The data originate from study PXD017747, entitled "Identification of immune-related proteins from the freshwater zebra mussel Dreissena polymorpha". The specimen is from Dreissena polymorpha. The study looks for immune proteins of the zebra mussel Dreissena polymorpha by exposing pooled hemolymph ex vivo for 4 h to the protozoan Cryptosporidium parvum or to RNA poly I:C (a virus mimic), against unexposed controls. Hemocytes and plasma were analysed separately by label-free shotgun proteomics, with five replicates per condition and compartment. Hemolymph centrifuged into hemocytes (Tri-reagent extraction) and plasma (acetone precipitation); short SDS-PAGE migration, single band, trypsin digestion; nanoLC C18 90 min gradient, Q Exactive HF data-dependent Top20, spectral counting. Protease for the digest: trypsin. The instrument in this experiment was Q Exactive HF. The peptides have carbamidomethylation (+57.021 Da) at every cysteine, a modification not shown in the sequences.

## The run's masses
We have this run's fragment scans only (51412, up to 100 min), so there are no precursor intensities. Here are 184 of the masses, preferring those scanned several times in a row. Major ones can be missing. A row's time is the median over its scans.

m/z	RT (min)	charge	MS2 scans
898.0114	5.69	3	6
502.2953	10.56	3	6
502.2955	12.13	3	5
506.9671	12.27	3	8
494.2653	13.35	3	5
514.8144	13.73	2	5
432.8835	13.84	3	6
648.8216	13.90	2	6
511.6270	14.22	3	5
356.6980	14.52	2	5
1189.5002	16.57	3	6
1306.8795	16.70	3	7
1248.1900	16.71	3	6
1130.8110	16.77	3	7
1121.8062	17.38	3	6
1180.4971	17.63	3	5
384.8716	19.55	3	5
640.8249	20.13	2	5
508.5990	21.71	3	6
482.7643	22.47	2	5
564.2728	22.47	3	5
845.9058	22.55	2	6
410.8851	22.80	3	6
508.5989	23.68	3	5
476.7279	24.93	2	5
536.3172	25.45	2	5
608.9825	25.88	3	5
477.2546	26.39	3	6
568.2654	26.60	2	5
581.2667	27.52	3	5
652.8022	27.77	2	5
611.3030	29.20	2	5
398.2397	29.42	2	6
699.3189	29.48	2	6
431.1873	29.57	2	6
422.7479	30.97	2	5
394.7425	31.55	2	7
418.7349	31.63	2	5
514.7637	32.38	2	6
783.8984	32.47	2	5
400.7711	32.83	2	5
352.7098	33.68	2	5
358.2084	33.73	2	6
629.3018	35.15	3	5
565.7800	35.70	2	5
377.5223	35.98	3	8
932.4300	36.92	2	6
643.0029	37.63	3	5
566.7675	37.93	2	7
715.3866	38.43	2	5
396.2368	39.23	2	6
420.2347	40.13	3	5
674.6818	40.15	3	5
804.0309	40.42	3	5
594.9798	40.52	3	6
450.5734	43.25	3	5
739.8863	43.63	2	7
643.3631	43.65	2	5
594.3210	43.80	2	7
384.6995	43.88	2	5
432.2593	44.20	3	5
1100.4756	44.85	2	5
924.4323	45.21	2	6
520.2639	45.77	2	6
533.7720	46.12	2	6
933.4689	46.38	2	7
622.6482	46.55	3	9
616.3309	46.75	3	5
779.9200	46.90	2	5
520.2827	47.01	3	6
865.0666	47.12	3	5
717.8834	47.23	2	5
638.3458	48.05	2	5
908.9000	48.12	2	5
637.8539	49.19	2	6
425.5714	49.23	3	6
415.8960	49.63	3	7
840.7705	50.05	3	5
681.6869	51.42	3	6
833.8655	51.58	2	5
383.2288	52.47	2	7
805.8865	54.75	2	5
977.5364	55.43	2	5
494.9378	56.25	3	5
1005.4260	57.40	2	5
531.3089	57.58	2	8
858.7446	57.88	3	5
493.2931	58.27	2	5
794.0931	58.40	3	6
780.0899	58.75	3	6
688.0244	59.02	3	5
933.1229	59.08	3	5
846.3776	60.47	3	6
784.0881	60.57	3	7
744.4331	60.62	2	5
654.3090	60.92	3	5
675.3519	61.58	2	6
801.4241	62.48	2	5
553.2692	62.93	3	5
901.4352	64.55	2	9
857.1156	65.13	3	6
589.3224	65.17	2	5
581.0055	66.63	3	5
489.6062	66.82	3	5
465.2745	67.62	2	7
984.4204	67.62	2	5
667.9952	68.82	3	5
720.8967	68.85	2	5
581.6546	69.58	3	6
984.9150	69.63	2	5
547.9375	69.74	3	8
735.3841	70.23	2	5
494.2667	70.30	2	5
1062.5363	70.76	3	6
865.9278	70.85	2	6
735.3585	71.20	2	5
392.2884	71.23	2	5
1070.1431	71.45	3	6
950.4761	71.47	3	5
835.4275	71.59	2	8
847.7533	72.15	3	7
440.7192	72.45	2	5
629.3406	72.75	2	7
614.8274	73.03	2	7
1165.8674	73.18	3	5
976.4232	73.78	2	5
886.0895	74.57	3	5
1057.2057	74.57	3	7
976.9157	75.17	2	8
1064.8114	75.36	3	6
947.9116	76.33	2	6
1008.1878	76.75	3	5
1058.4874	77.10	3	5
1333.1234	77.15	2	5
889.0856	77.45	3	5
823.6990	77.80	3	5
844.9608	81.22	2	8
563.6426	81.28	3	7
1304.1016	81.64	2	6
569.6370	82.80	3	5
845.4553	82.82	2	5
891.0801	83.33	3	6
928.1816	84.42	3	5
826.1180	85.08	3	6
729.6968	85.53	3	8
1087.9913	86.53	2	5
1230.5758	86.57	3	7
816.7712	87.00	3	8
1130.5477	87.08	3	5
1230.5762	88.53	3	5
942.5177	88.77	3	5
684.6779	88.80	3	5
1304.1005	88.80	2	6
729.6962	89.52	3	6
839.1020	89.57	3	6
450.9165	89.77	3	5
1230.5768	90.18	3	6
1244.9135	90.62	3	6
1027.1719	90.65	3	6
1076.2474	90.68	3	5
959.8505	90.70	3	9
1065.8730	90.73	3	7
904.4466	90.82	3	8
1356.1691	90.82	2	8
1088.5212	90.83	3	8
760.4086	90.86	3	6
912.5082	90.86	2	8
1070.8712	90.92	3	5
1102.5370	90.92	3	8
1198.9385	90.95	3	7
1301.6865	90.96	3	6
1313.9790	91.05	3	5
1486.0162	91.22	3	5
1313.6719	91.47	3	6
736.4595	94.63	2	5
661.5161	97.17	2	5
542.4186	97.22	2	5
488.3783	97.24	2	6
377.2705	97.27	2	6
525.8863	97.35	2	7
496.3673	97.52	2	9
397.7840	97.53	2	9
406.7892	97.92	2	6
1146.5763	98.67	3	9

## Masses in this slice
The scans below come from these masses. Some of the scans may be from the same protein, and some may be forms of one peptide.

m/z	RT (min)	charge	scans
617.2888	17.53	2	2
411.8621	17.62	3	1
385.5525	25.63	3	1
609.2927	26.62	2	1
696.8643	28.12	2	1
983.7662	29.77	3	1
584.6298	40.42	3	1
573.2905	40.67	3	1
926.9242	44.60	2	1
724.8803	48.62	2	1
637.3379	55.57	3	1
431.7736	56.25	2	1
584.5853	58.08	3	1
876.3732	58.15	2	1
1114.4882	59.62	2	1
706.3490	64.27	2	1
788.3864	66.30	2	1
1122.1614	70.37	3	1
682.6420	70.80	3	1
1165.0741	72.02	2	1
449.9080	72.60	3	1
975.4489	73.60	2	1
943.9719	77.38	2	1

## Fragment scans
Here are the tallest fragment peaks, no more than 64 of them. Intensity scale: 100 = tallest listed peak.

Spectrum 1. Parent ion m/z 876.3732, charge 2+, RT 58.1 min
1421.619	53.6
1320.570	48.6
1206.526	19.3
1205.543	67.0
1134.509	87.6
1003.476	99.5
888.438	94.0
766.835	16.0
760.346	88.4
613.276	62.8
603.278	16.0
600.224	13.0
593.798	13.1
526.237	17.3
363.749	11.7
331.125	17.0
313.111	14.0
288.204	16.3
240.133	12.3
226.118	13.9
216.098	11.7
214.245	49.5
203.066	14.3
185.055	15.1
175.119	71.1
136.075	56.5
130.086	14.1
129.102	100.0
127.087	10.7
Explained peaks: 175.119 is y1 +R | 613.276 is y5 | 760.346 is y6 +F | 888.438 is y7 +K | 1134.509 is y9 +MD | 1205.543 is y10 +A | 603.278 is y10 2+ | 1320.570 is y11 +D | 1421.619 is y12 +T | 203.066 is b2 +DS | 331.125 is b3 +Q | 766.835 is y13-NH3 2+ | 185.055 is b2-H2O | 313.111 is b3-H2O | 600.224 is b6-H2O | 216.098 is SQ internal | 136.075 is Imm-Y
Best match: DSQTDAMDKFSGYMR
Assignment confidence: almost certain
Close rivals: none in contention
From: Sphingomyelin phosphodiesterase (DPMN_009325, A0A9D4RXY7)

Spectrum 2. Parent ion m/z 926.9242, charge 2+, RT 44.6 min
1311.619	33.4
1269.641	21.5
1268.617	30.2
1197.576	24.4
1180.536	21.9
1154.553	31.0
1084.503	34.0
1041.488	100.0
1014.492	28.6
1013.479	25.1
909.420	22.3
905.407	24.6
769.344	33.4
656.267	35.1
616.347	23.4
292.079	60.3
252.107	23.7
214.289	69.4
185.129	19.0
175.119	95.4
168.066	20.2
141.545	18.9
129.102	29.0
Explained peaks: 175.119 is y1 +R | 1013.479 is y9 | 1084.503 is y10 +A | 1197.576 is y11 +I | 1311.619 is y12 +N | 292.079 is b2 +MC | 656.267 is b5 +LHN | 769.344 is b6 +I | 1180.536 is y11-NH3 | 909.420 is b8-H2O | 185.129 is IA internal | 252.107 is HN internal | 1014.492 is y9 M+1
Best match: MCLHNIASSGK[Carbamyl]FSSDR
Assignment confidence: less likely
Close rivals: none in contention
From: Alpha-1,4 glucan phosphorylase (DPMN_089197, A0A9D4KVI1), if the peptide is right

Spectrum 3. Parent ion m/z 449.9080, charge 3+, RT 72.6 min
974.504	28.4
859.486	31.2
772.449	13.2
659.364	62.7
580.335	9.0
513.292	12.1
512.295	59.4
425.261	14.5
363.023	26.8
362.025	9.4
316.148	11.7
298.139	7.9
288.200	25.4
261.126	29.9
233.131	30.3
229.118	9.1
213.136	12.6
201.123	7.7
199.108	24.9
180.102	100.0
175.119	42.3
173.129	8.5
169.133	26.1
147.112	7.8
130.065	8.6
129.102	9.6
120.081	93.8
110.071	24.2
Explained peaks: 175.119 is y1 +R | 288.200 is y2 +L | 425.261 is y3 +H | 213.136 is y3 2+ | 512.295 is y4 +S | 659.364 is y5 +F | 772.449 is y6 +L | 859.486 is y7 +S | 974.504 is y8 +D | 261.126 is b2 +IM[Oxidation] | 233.131 is a2 | 173.129 is SL-CO internal | 201.123 is SL internal | 229.118 is LD internal | 298.139 is LDS-H2O internal | 316.148 is LDS internal | 110.071 is Imm-H | 120.081 is Imm-F
Best match: IM[Oxidation]LDSLFSHLR
Assignment confidence: almost certain
Close rivals: none in contention
From: Sphingomyelin phosphodiesterase (DPMN_009325, A0A9D4RXY7)

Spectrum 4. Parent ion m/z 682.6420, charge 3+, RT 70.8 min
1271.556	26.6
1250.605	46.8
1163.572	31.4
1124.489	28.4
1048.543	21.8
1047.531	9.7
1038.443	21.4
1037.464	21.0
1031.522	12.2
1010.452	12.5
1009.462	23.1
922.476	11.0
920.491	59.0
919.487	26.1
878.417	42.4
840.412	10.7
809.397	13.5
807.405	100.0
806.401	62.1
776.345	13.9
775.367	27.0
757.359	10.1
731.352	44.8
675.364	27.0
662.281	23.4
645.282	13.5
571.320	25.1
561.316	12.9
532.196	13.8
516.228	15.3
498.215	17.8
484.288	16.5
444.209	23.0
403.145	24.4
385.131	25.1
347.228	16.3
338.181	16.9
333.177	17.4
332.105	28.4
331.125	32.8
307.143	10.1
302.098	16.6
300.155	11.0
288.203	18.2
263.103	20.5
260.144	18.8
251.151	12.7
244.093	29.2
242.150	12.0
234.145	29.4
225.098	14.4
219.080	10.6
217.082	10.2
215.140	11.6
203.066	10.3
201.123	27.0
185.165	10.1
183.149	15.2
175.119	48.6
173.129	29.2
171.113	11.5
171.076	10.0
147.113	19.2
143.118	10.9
Explained peaks: 147.113 is y1 +K | 234.145 is y2 +S | 347.228 is y3 +I | 484.288 is y4 +H | 571.320 is y5 +S | 731.352 is y6 +C | 878.417 is y7 +F | 1009.462 is y8 +M | 1124.489 is y9 +D | 1271.556 is y10 +F | 260.144 is b2 +MK | 662.281 is b6 | 775.367 is b7 +L | 1037.464 is b9 +FD | 757.359 is b7-H2O | 300.155 is DAL internal | 302.098 is DDA internal | 338.181 is SHI internal | 385.131 is CSH internal | 403.145 is TDDA internal | 498.215 is CSHI internal | 532.196 is FCSH internal
Best match: MKTDDALFDMFCSHISK
Assignment confidence: almost certain
Close rivals: none in contention
From: Sphingomyelin phosphodiesterase (DPMN_009325, A0A9D4RXY7)
Looks chimeric with: ISDQIMNCLLR, charge 2, m/z 681.85; its peaks: 175.119 is y1 | 201.123 is b2 | 288.203 is y2 | 444.209 is b4 | 561.316 is y4 | 675.364 is y5 | 806.401 is y6 | 919.487 is y7

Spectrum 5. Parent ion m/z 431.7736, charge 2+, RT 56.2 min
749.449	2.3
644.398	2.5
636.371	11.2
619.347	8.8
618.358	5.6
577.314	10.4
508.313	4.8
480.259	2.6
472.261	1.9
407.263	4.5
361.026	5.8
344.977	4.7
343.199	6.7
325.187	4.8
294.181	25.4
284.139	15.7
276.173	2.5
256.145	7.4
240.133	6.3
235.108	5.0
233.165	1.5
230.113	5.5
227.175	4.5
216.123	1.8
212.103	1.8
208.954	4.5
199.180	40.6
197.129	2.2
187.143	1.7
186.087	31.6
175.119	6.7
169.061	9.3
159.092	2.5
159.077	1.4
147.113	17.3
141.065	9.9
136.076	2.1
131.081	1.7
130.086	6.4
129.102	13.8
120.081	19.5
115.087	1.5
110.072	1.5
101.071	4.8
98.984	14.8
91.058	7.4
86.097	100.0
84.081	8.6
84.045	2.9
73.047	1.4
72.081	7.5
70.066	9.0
Explained peaks: 147.113 is y1 +K | 294.181 is y2 +F | 407.263 is y3 +L | 508.313 is y4 +T | 636.371 is y5 +Q | 749.449 is y6 +I | 227.175 is b2 +LI | 129.102 is y1-H2O | 130.086 is y1-NH3 | 276.173 is y2-H2O | 618.358 is y5-H2O | 619.347 is y5-NH3 | 199.180 is a2 | 212.103 is QT-H2O internal | 230.113 is QT internal | 325.187 is IQT-H2O internal | 343.199 is IQT internal | 84.045 is Imm-Q-NH3 | 84.081 is Imm-K-NH3 | 86.097 is Imm-L/I | 101.071 is Imm-Q | 120.081 is Imm-F
Best match: LIQTLFK
Assignment confidence: highly likely
Close rivals: none in contention
From: protein-tyrosine-phosphatase (DPMN_129970, A0A9D4JXX9)

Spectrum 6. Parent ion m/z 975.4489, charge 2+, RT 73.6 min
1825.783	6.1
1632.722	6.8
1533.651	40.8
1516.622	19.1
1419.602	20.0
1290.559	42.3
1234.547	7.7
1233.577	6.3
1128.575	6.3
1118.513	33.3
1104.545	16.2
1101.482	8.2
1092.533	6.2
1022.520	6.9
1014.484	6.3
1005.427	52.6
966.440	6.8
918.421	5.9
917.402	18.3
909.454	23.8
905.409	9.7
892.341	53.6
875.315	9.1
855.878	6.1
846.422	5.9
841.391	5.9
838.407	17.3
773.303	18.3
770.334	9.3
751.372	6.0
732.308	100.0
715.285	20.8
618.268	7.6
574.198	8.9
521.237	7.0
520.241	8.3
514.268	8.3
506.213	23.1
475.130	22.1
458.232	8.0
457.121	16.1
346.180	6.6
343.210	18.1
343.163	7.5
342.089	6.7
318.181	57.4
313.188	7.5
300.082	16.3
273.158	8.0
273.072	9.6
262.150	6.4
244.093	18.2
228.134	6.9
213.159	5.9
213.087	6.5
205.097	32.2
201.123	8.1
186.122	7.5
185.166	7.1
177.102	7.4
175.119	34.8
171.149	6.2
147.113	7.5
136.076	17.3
Explained peaks: 346.180 is y3 +GRN | 506.213 is y4 +C | 732.308 is y6 +PE | 892.341 is y7 +C | 1005.427 is y8 +L | 1118.513 is y9 +I | 1290.559 is y11 +GD | 1419.602 is y12 +E | 1533.651 is y13 +N | 1632.722 is y14 +V | 205.097 is b2 +GF | 318.181 is b3 +L | 715.285 is y6-NH3 | 875.315 is y7-NH3 | 1101.482 is y9-NH3 | 1516.622 is y13-NH3 | 514.268 is b5-NH3 | 177.102 is a2 | 966.440 is parent-H2O 2+ | 185.166 is LV-CO internal | 213.159 is LV internal | 244.093 is NE internal | 343.163 is VNE internal
Best match: GFLVNEGDILCPECGRN
Assignment confidence: almost certain
Close rivals: none in contention
From: Uncharacterized protein (DPMN_053199, A0A9D4HQ08)

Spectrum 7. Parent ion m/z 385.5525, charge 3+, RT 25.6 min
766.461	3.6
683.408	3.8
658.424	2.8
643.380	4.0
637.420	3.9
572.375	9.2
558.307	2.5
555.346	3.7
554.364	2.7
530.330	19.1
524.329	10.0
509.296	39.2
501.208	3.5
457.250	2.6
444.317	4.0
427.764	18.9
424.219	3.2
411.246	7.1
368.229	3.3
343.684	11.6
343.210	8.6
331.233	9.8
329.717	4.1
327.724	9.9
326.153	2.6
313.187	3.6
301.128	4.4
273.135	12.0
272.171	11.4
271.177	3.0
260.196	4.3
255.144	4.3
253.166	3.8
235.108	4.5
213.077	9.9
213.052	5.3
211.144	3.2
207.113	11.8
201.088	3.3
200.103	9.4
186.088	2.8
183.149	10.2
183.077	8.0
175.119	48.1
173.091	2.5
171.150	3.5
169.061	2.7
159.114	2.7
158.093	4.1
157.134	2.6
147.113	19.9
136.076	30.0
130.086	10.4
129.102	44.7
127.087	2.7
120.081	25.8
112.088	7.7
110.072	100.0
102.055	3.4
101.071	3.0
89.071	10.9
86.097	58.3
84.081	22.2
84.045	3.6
Explained peaks: 175.119 is y1 +R | 272.171 is y2 +P | 327.724 is y5 2+ +LIR | 427.764 is y7 2+ +AE | 509.296 is y8 2+ +Y | 301.128 is b2 +HY | 501.208 is b4 +AE | 158.093 is y1-NH3 | 255.144 is y2-NH3 | 411.246 is y3-NH3 | 524.329 is y4-NH3 | 637.420 is y5-NH3 | 766.461 is y6-NH3 | 273.135 is a2 | 173.091 is AE-CO internal | 183.077 is AE-H2O internal | 201.088 is AE internal | 207.113 is YA-CO internal | 235.108 is YA internal | 84.045 is Imm-E-H2O | 86.097 is Imm-L/I | 102.055 is Imm-E | 110.072 is Imm-H | 112.088 is Imm-R-NH3 | 136.076 is Imm-Y
Best match: HYAELIRPR
Assignment confidence: almost certain
Close rivals: none in contention
From: Uncharacterized protein (DPMN_053199, A0A9D4HQ08)

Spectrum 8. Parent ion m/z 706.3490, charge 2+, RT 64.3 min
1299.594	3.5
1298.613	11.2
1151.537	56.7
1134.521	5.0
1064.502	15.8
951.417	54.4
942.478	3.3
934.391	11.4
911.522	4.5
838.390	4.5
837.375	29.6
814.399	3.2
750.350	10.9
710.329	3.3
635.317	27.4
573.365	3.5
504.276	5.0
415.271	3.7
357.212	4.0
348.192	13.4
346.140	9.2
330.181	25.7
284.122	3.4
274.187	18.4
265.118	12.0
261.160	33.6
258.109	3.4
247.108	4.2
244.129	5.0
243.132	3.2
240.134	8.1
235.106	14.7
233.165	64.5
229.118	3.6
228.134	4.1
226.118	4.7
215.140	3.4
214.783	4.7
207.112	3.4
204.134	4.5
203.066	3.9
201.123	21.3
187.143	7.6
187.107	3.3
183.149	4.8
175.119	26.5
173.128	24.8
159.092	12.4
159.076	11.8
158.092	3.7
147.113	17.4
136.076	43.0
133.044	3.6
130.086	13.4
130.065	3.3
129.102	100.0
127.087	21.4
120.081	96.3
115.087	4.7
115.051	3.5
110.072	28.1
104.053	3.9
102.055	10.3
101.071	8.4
Explained peaks: 175.119 is y1 +R | 274.187 is y2 +V | 504.276 is y4 +TE | 635.317 is y5 +M | 750.350 is y6 +D | 837.375 is y7 +S | 951.417 is y8 +N | 1064.502 is y9 +L | 1151.537 is y10 +S | 1298.613 is y11 +F | 261.160 is b2 +IF | 348.192 is b3 +S | 158.092 is y1-NH3 | 934.391 is y8-NH3 | 330.181 is b3-H2O | 233.165 is a2 | 173.128 is SL-CO internal | 201.123 is SL internal | 203.066 is SD internal | 207.112 is FS-CO internal | 228.134 is LN internal | 229.118 is EV internal | 235.106 is FS internal | 102.055 is Imm-E | 104.053 is Imm-M | 120.081 is Imm-F
Best match: IFSLNSDMTEVR
Assignment confidence: almost certain
Close rivals: none in contention
From: PH domain-containing protein (DPMN_018331, A0A9D4NI70)

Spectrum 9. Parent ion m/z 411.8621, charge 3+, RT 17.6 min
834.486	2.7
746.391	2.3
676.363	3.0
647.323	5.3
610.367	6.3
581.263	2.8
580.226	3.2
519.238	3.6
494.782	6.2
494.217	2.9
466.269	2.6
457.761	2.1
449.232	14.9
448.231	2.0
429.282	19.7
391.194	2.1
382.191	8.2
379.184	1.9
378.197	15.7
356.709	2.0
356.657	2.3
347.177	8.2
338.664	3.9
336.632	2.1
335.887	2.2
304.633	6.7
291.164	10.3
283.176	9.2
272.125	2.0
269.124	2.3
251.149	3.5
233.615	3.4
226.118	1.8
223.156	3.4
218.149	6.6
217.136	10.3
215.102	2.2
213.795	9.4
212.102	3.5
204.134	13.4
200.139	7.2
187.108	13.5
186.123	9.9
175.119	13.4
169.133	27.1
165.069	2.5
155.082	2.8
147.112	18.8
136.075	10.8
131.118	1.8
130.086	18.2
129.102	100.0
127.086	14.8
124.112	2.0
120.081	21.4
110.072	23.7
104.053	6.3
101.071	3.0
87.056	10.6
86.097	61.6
Explained peaks: 147.112 is y1 +K | 204.134 is y2 +G | 291.164 is y3 +S | 378.197 is y4 +S | 449.232 is y5 +A | 676.363 is y7 +NI | 336.632 is b5 2+ | 129.102 is y1-H2O | 130.086 is y1-NH3 | 186.123 is y2-H2O | 187.108 is y2-NH3 | 494.217 is b4-CH4SO | 86.097 is Imm-L/I | 87.056 is Imm-N | 104.053 is Imm-M | 110.072 is Imm-H
Best match: M[Oxidation]CLHNIASSGK
Assignment confidence: almost certain
Close rivals: none in contention
From: Alpha-1,4 glucan phosphorylase (DPMN_089197, A0A9D4KVI1)

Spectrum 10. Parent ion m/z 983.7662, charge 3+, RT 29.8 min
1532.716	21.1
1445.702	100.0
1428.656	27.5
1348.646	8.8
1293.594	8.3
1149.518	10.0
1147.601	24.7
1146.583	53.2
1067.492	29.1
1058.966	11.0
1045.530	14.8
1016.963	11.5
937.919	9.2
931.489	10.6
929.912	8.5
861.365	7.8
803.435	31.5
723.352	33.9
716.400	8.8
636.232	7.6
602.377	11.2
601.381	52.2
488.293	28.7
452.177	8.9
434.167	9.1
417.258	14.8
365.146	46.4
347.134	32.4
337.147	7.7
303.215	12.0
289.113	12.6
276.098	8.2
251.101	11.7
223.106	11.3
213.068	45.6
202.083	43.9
Explained peaks: 303.215 is y2 +KR | 417.258 is y3 +N | 488.293 is y4 +A | 601.381 is y5 +L | 716.400 is y6 +D | 803.435 is y7 +S | 931.489 is y8 +Q | 1045.530 is y9 +N | 1146.583 is y10 +T | 1348.646 is y12 +SD | 1445.702 is y13 +P | 723.352 is y13 2+ | 1532.716 is y14 +S | 937.919 is y17 2+ +NNN | 1016.963 is y19 2+ +GT | 1067.492 is y20 2+ +T | 202.083 is b2 +NS | 365.146 is b3 +Y | 452.177 is b4 +S | 1428.656 is y13-NH3 | 1058.966 is y20-NH3 2+ | 347.134 is b3-H2O | 434.167 is b4-H2O | 636.232 is b6-NH3 | 337.147 is a3 | 223.106 is SY-CO internal | 251.101 is SY internal | 289.113 is SNS internal
Best match: NSYSNSYTGTNNNSPSDTNQSDLANKR
Assignment confidence: almost certain
Close rivals: none in contention
From: protein-tyrosine-phosphatase (DPMN_129970, A0A9D4JXX9)

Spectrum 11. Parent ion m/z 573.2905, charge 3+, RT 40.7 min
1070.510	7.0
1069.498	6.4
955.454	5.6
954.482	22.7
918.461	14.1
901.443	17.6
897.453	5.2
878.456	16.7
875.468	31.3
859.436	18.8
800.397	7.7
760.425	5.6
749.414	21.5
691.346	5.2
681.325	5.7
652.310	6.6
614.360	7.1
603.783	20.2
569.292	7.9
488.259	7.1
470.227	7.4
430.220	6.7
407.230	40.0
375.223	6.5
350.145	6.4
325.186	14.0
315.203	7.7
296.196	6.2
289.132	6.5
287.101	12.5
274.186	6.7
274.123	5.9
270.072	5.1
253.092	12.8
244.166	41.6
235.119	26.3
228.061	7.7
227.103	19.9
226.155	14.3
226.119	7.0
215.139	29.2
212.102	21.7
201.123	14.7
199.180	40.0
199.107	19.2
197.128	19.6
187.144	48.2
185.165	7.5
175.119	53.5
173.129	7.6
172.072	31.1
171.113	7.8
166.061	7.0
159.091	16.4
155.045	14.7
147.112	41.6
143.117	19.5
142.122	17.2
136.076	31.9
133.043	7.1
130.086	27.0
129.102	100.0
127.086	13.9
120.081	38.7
Explained peaks: 147.112 is y1 +K | 244.166 is y2 +P | 315.203 is y3 +A | 800.397 is y7 | 897.453 is y8 +P | 1069.498 is y10 +DG | 603.783 is y11 2+ +H | 652.310 is y12 2+ +P | 215.139 is b2 +IT | 325.186 is b6 2+ | 918.461 is b9 +DGP | 129.102 is y1-H2O | 130.086 is y1-NH3 | 226.155 is y2-H2O | 197.128 is b2-H2O | 187.144 is a2 | 859.436 is parent 2+ | 350.145 is PHD internal | 1070.510 is y10 M+1
Best match: ITLSPHDGPPMEQAPK
Assignment confidence: almost certain
Close rivals: none in contention
From: protein-tyrosine-phosphatase (DPMN_129970, A0A9D4JXX9)

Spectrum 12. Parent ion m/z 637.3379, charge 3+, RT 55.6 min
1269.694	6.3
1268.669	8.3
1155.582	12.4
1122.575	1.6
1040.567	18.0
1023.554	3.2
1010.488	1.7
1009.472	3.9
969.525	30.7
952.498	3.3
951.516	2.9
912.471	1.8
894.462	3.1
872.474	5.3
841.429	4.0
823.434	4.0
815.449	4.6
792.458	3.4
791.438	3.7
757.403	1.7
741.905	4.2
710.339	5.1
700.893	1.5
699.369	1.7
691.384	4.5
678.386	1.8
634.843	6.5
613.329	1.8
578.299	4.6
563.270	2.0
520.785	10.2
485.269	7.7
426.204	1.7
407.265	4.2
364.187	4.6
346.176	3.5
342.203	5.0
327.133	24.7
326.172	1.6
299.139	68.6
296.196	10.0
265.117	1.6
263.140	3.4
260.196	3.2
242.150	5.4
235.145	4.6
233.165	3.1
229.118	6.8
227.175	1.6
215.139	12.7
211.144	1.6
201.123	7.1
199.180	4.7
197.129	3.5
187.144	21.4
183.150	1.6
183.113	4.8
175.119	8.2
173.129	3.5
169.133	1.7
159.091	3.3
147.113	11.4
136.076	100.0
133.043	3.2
Explained peaks: -
Best match: no peptide assigned
Seems to contain ions of: YYVTIIDAPGHRDFIK, charge 3, m/z 636.67; its peaks: 147.113 is y1 | 260.196 is y2 | 327.133 is b2 | 407.265 is y3 | 426.204 is b3 | 815.449 is y6 | 872.474 is y7 | 969.525 is y8 | 1040.567 is y9 | 1268.669 is y11

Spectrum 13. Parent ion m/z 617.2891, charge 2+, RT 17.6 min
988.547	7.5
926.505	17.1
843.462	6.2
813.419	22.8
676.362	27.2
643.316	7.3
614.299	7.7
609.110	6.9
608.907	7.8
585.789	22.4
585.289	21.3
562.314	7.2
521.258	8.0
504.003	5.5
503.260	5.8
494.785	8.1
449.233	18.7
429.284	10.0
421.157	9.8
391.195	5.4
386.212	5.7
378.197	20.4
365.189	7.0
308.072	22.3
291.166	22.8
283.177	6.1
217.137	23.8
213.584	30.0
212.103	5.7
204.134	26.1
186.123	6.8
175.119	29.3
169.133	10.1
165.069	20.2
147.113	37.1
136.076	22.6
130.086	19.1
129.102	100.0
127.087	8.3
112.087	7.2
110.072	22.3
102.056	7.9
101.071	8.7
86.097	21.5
The same neutral mass as scan 9, in a different charge state and at about the same time. Recurring here: that scan's y1, y2, y3, y4, y5 and y7.
Explained peaks: 147.113 is y1 +K | 204.134 is y2 +G | 291.166 is y3 +S | 378.197 is y4 +S | 449.233 is y5 +A | 562.314 is y6 +I | 676.362 is y7 +N | 813.419 is y8 +H | 926.505 is y9 +L | 308.072 is b2 +M[Oxidation]C | 421.157 is b3 +L | 129.102 is y1-H2O | 130.086 is y1-NH3 | 186.123 is y2-H2O | 585.289 is parent-CH4SO 2+ | 86.097 is Imm-L/I | 110.072 is Imm-H | 585.789 is parent-CH4SO 2+ M+1
Best match: M[Oxidation]CLHNIASSGK
Assignment confidence: almost certain
Close rivals: none in contention
From: Alpha-1,4 glucan phosphorylase (DPMN_089197, A0A9D4KVI1)

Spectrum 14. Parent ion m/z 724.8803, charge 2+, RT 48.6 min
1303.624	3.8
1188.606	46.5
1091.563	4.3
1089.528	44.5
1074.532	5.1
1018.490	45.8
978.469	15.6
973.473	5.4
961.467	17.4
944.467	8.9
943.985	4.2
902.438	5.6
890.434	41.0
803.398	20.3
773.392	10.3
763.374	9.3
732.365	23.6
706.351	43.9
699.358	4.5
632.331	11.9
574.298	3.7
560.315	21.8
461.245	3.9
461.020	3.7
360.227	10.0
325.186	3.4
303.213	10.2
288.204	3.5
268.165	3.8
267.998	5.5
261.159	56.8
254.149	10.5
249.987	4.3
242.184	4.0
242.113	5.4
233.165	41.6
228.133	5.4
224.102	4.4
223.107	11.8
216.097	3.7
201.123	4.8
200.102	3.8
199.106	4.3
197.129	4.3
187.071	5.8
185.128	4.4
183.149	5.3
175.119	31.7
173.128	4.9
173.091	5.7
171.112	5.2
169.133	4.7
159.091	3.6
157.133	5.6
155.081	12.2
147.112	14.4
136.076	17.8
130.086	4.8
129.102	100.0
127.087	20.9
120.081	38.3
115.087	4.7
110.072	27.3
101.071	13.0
Explained peaks: 175.119 is y1 +R | 461.245 is y4 +TQG | 560.315 is y5 +V | 732.365 is y7 +GD | 803.398 is y8 +A | 890.434 is y9 +S | 961.467 is y10 +A | 1018.490 is y11 +G | 1089.528 is y12 +A | 1188.606 is y13 +V | 261.159 is b2 +LF | 360.227 is b3 +V | 233.165 is a2 | 171.112 is VA internal | 173.128 is VT-CO internal | 200.102 is AGA internal | 201.123 is VT internal | 216.097 is GAS internal | 228.133 is VAG internal | 101.071 is Imm-Q | 120.081 is Imm-F
Best match: LFVAGASAGDVTQGR
Assignment confidence: almost certain
Close rivals: none in contention
From: Calpain catalytic domain-containing protein (DPMN_135896, A0A9D4G2D6)

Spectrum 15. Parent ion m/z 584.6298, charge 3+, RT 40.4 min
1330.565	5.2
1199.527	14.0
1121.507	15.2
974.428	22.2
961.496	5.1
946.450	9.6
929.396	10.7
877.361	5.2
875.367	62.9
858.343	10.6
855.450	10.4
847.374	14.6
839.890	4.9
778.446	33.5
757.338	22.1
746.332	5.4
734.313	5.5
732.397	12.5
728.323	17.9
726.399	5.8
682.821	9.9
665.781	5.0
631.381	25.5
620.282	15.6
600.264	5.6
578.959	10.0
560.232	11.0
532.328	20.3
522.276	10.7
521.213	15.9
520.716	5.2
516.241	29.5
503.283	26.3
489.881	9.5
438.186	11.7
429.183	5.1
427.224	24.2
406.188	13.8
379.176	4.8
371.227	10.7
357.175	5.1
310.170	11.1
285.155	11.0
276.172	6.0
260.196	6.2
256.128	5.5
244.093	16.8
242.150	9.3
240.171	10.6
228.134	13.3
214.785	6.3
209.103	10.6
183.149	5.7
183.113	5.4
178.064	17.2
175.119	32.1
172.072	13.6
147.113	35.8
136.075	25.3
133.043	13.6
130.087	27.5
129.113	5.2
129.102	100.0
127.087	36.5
Explained peaks: 147.113 is y1 +K | 260.196 is y2 +L | 503.283 is y4 +DQ | 631.381 is y5 +K | 778.446 is y6 +F | 732.397 is y12 2+ | 560.232 is b4 | 746.332 is b6 +VS | 875.367 is b7 +E | 438.186 is b7 2+ | 974.428 is b8 +V | 1121.507 is b9 +F | 682.821 is b11 2+ +KD | 129.102 is y1-H2O | 130.087 is y1-NH3 | 371.227 is y3-NH3 | 728.323 is b6-H2O | 858.343 is b7-NH3 | 429.183 is b7-H2O 2+ | 133.043 is a1 | 847.374 is a7 | 578.959 is parent-NH3 3+ | 357.175 is DQL internal | 129.113 is Imm-R
Best match: CQDRVSEVFKDQLK
Assignment confidence: almost certain
Close rivals: none in contention
From: Alpha-1,4 glucan phosphorylase (DPMN_089197, A0A9D4KVI1)

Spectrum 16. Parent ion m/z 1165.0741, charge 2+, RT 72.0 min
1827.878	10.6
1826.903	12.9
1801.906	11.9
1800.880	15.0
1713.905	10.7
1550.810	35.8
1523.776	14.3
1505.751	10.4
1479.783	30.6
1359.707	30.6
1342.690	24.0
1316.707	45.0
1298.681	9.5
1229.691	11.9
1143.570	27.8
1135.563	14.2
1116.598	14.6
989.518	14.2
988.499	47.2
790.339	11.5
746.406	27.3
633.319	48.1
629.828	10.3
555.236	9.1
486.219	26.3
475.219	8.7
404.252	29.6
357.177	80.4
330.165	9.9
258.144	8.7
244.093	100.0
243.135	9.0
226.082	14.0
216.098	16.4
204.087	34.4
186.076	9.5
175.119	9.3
Explained peaks: -
Best match: unknown

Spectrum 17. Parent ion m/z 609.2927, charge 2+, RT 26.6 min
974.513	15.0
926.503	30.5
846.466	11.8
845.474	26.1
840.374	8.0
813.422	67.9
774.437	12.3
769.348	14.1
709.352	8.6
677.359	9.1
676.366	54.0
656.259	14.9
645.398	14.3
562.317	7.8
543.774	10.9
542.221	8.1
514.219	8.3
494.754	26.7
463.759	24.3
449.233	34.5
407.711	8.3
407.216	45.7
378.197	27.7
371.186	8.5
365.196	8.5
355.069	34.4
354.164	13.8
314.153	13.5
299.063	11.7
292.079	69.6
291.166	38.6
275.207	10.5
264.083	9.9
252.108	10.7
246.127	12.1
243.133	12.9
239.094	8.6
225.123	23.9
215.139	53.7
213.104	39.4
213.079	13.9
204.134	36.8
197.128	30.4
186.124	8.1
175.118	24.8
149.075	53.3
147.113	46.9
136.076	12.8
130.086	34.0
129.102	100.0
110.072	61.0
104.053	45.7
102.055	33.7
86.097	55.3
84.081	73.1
Compared with scan 13, this peptide measures about 15.99 Da lighter. Recurring here: that scan's y2, y3, y4, y5, y6, y7, y8 and y9. Shifted by that mass: that scan's b2 to 292.079.
Explained peaks: 147.113 is y1 +K | 204.134 is y2 +G | 291.166 is y3 +S | 378.197 is y4 +S | 449.233 is y5 +A | 225.123 is y5 2+ | 562.317 is y6 +I | 676.366 is y7 +N | 813.422 is y8 +H | 407.216 is y8 2+ | 926.503 is y9 +L | 463.759 is y9 2+ | 543.774 is y10 2+ +C | 292.079 is b2 +MC | 542.221 is b4 +LH | 656.259 is b5 +N | 769.348 is b6 +I | 840.374 is b7 +A | 129.102 is y1-H2O | 130.086 is y1-NH3 | 186.124 is y2-H2O | 264.083 is a2 | 252.108 is HN internal | 365.196 is LHN internal | 84.081 is Imm-K-NH3 | 86.097 is Imm-L/I | 104.053 is Imm-M | 110.072 is Imm-H
Best match: MCLHNIASSGK
Assignment confidence: almost certain
Close rivals: none in contention
From: Alpha-1,4 glucan phosphorylase (DPMN_089197, A0A9D4KVI1)

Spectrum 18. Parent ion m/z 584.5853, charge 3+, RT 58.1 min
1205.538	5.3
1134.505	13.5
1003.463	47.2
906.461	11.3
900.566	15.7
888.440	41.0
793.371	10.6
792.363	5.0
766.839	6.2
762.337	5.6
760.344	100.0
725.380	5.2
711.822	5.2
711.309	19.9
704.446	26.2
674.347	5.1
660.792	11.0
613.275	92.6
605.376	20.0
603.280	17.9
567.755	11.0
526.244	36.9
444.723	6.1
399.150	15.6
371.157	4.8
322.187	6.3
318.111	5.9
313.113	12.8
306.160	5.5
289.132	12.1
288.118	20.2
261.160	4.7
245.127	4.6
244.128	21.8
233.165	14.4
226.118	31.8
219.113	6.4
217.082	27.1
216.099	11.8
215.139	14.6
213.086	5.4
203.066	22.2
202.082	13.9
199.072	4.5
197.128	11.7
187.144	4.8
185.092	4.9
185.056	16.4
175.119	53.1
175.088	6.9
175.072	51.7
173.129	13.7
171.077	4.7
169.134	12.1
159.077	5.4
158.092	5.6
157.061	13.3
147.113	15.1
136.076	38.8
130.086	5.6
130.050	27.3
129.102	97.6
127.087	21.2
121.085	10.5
Same neutral mass as scan 1, at another charge and at about the same time. The peaks in common include scan 1's b2, y1, y5, y6, y7, y9, y10 and y10 2+.
Explained peaks: 175.119 is y1 +R | 306.160 is y2 +M | 526.244 is y4 +GY | 613.275 is y5 +S | 760.344 is y6 +F | 888.440 is y7 +K | 444.723 is y7 2+ | 1003.463 is y8 +D | 1134.505 is y9 +M | 567.755 is y9 2+ | 1205.538 is y10 +A | 603.280 is y10 2+ | 660.792 is y11 2+ +D | 711.309 is y12 2+ +T | 203.066 is b2 +DS | 158.092 is y1-NH3 | 289.132 is y2-NH3 | 185.056 is b2-H2O | 313.113 is b3-H2O | 175.072 is a2 | 199.072 is TD-H2O internal | 216.099 is SQ internal | 217.082 is TD internal | 244.128 is DK internal | 288.118 is TDA internal | 318.111 is DAM internal | 136.076 is Imm-Y
Best match: DSQTDAMDKFSGYMR
Assignment confidence: almost certain
Close rivals: none in contention
From: Sphingomyelin phosphodiesterase (DPMN_009325, A0A9D4RXY7)

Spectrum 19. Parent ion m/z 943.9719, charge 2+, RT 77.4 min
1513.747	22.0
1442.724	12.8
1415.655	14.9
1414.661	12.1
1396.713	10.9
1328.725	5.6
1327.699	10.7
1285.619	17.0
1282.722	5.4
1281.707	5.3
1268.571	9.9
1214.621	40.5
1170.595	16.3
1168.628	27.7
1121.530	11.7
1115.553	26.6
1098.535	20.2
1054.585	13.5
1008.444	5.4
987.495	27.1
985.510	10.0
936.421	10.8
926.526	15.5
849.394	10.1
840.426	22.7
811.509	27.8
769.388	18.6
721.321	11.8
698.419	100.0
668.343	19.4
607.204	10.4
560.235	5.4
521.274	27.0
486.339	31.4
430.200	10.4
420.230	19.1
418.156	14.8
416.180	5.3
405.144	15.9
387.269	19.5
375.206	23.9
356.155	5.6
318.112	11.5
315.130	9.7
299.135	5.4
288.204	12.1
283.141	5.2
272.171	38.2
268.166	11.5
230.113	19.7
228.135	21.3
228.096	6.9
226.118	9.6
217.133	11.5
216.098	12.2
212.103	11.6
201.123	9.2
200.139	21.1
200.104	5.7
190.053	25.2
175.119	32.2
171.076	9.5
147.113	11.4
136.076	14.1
Explained peaks: 147.113 is y1 +K | 420.230 is y3 +CI | 521.274 is y4 +T | 668.343 is y5 +F | 769.388 is y6 +T | 840.426 is y7 +A | 987.495 is y8 +F | 1115.553 is y9 +Q | 1214.621 is y10 +V | 1327.699 is y11 +I | 1442.724 is y12 +D | 560.235 is b6 | 1098.535 is y9-NH3 | 228.096 is b3-H2O | 356.155 is b4-H2O | 315.130 is QAD internal | 416.180 is TQAD internal
Best match: GSTQADIVQFATFTCIK
Assignment confidence: almost certain
Close rivals: none in contention
From: Sphingomyelin phosphodiesterase (DPMN_009325, A0A9D4RXY7)

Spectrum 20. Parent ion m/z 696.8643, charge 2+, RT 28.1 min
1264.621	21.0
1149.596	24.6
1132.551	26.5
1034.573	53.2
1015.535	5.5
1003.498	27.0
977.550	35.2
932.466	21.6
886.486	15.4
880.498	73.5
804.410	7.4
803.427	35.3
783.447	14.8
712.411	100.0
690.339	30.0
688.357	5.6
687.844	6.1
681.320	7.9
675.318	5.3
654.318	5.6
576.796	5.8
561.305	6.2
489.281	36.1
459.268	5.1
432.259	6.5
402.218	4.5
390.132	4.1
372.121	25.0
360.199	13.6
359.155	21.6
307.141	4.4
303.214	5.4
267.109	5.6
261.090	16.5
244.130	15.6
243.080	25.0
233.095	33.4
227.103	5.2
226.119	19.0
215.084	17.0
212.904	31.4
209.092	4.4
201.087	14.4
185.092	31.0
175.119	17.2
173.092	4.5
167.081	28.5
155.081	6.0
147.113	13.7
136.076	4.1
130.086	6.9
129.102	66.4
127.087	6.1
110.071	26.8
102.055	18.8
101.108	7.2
Explained peaks: 175.119 is y1 +R | 360.199 is y4 +GAG | 459.268 is y5 +V | 712.411 is y8 +PGV | 783.447 is y9 +A | 880.498 is y10 +P | 977.550 is y11 +P | 489.281 is y11 2+ | 1034.573 is y12 +G | 1149.596 is y13 +D | 1264.621 is y14 +D | 244.130 is b2 +KD | 359.155 is b3 +D | 681.320 is b7 | 226.119 is b2-H2O | 227.103 is b2-NH3 | 101.108 is a1 | 688.357 is parent-NH3 2+ | 127.087 is GP-CO internal | 155.081 is GP internal
Best match: KDDGPPAPGVVGAGR
Assignment confidence: almost certain
Close rivals: none in contention
From: Sphingomyelin phosphodiesterase (DPMN_009325, A0A9D4RXY7)
Looks chimeric with: EMEAELEEERK, charge 2, m/z 696.82; its peaks: 147.113 is y1 | 261.090 is b2 | 303.214 is y2 | 390.132 is b3 | 432.259 is y3 | 690.339 is y5 | 803.427 is y6 | 932.466 is y7 | 1003.498 is y8 | 1132.551 is y9

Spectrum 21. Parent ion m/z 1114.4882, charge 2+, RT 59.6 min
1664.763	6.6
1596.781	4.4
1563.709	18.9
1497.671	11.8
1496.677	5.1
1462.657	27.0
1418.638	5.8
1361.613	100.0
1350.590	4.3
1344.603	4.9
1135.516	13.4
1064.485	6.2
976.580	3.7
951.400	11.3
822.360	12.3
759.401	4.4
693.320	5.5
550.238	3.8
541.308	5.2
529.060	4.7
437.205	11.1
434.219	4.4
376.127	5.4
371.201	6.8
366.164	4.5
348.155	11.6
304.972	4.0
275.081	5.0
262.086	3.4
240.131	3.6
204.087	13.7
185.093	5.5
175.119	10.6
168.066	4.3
Explained peaks: 175.119 is y1 +R | 434.219 is y3 +QM | 693.320 is y5 +MQ | 822.360 is y6 +E | 951.400 is y7 +E | 1064.485 is y8 +L | 1135.516 is y9 +A | 1361.613 is y11 +PE | 1462.657 is y12 +T | 1563.709 is y13 +T | 1664.763 is y14 +T | 1344.603 is y11-NH3 | 262.086 is TC internal | 275.081 is CN internal | 376.127 is TCN internal
Best match: TSTCNTTTPEALEEMQQMR
Assignment confidence: almost certain
Close rivals: none in contention
From: PH domain-containing protein (DPMN_018331, A0A9D4NI70)

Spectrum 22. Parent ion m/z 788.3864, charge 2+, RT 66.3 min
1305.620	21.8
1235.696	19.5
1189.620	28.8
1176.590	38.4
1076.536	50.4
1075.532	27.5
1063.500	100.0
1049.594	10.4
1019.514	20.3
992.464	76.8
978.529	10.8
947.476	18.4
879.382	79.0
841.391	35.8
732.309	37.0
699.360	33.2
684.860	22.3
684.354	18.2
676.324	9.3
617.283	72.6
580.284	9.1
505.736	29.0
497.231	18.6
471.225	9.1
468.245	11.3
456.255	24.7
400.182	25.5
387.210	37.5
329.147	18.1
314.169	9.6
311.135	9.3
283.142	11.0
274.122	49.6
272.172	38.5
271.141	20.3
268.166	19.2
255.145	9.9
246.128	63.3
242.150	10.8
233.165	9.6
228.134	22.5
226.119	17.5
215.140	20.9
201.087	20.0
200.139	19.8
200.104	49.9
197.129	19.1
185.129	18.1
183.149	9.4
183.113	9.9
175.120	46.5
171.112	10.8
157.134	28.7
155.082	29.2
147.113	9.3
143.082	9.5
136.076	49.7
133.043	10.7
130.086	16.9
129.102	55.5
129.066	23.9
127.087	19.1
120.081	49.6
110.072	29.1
Explained peaks: 175.120 is y1 +R | 272.172 is y2 +P | 617.283 is y5 +ACN | 732.309 is y6 +D | 879.382 is y7 +F | 992.464 is y8 +L | 1063.500 is y9 +A | 1176.590 is y10 +I | 1305.620 is y11 +E | 129.066 is b2 +GA | 200.104 is b3 +A | 271.141 is b4 +A | 400.182 is b5 +E | 255.145 is y2-NH3 | 580.284 is y10-NH3 2+ | 314.169 is AEI internal | 120.081 is Imm-F | 133.043 is Imm-C(cam)
Best match: GAAAEIALFDACNPR
Assignment confidence: almost certain
Close rivals: none in contention
From: Platelet-derived growth factor (PDGF) family profile domain-containing protein (DPMN_116218, A0A9D4QTC7)

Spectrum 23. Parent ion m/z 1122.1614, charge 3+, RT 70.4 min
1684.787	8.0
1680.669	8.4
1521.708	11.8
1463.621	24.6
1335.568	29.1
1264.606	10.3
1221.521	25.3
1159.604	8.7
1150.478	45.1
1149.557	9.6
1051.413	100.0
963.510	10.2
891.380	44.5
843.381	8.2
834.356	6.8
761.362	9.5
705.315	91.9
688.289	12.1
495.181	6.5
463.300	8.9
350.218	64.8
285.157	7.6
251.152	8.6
Explained peaks: 495.181 is y3 +CCR | 705.315 is y5 +PL | 834.356 is y6 +E | 891.380 is y7 +G | 1051.413 is y8 +C | 1150.478 is y9 +V | 1221.521 is y10 +A | 1335.568 is y11 +N | 1463.621 is y13 +GA | 350.218 is b3 +VLH | 463.300 is b4 +I | 963.510 is b8 | 1264.606 is b10 +WD | 1521.708 is b12 +QE | 761.362 is b12 2+ | 1684.787 is b13 +Y | 688.289 is y5-NH3 | 251.152 is LH internal | 285.157 is NAV internal
Best match: VLHITDFHWDQEYSEGANAVCGEPLCCR with an M+1 precursor
Assignment confidence: almost certain
Close rivals: none in contention
From: Sphingomyelin phosphodiesterase (DPMN_009325, A0A9D4RXY7)

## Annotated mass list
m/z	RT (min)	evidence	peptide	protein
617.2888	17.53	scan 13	M[Oxidation]CLHNIASSGK	Alpha-1,4 glucan phosphorylase (A0A9D4KVI1)
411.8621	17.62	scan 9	M[Oxidation]CLHNIASSGK	Alpha-1,4 glucan phosphorylase (A0A9D4KVI1)
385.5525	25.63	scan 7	HYAELIRPR	Uncharacterized protein (A0A9D4HQ08)
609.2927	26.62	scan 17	MCLHNIASSGK	Alpha-1,4 glucan phosphorylase (A0A9D4KVI1)
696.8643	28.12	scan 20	KDDGPPAPGVVGAGR	Sphingomyelin phosphodiesterase (A0A9D4RXY7)
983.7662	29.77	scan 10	NSYSNSYTGTNNNSPSDTNQSDLANKR	protein-tyrosine-phosphatase (A0A9D4JXX9)
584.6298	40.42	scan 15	CQDRVSEVFKDQLK	Alpha-1,4 glucan phosphorylase (A0A9D4KVI1)
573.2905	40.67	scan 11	ITLSPHDGPPMEQAPK	protein-tyrosine-phosphatase (A0A9D4JXX9)
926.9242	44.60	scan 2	MCLHNIASSGK[Carbamyl]FSSDR (only a guess)	Alpha-1,4 glucan phosphorylase (A0A9D4KVI1), if the peptide is right
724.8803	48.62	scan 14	LFVAGASAGDVTQGR	Calpain catalytic domain-containing protein (A0A9D4G2D6)
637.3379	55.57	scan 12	unlabelled	-
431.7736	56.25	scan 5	LIQTLFK	protein-tyrosine-phosphatase (A0A9D4JXX9)
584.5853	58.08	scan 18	DSQTDAMDKFSGYMR	Sphingomyelin phosphodiesterase (A0A9D4RXY7)
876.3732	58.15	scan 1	DSQTDAMDKFSGYMR	Sphingomyelin phosphodiesterase (A0A9D4RXY7)
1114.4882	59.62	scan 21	TSTCNTTTPEALEEMQQMR	PH domain-containing protein (A0A9D4NI70)
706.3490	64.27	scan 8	IFSLNSDMTEVR	PH domain-containing protein (A0A9D4NI70)
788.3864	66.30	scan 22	GAAAEIALFDACNPR	Platelet-derived growth factor (PDGF) family profile domain-containing protein (A0A9D4QTC7)
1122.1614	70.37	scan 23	VLHITDFHWDQEYSEGANAVCGEPLCCR with an M+1 precursor	Sphingomyelin phosphodiesterase (A0A9D4RXY7)
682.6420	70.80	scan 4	MKTDDALFDMFCSHISK	Sphingomyelin phosphodiesterase (A0A9D4RXY7)
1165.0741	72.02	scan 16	unlabelled	-
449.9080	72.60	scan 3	IM[Oxidation]LDSLFSHLR	Sphingomyelin phosphodiesterase (A0A9D4RXY7)
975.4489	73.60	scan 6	GFLVNEGDILCPECGRN	Uncharacterized protein (A0A9D4HQ08)
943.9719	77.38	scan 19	GSTQADIVQFATFTCIK	Sphingomyelin phosphodiesterase (A0A9D4RXY7)

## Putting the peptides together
- Scans 1, 3, 4, 18, 19, 20 and 23: 6 peptides of Sphingomyelin phosphodiesterase (DPMN_009325, A0A9D4RXY7). These scans cover residues 118-134, 214-256, 268-278, 304-318 and 575-591 of its 621 residues.
- Scans 5, 10 and 11: 3 peptides of protein-tyrosine-phosphatase (DPMN_129970, A0A9D4JXX9). These scans cover residues 174-180, 235-250 and 407-433 of its 705 residues.
- Scans 6 and 7: 2 peptides of Uncharacterized protein (DPMN_053199, A0A9D4HQ08). These scans cover residues 225-233 and 516-532 of its 532 residues.
- Scans 8 and 21: 2 peptides of PH domain-containing protein (DPMN_018331, A0A9D4NI70). These scans cover residues 115-126 and 209-227 of its 228 residues.
- Scans 9, 13, 15 and 17: 2 peptides of Alpha-1,4 glucan phosphorylase (DPMN_089197, A0A9D4KVI1). These scans cover residues 703-716 and 720-730 of its 774 residues. Scan 2 may belong here too.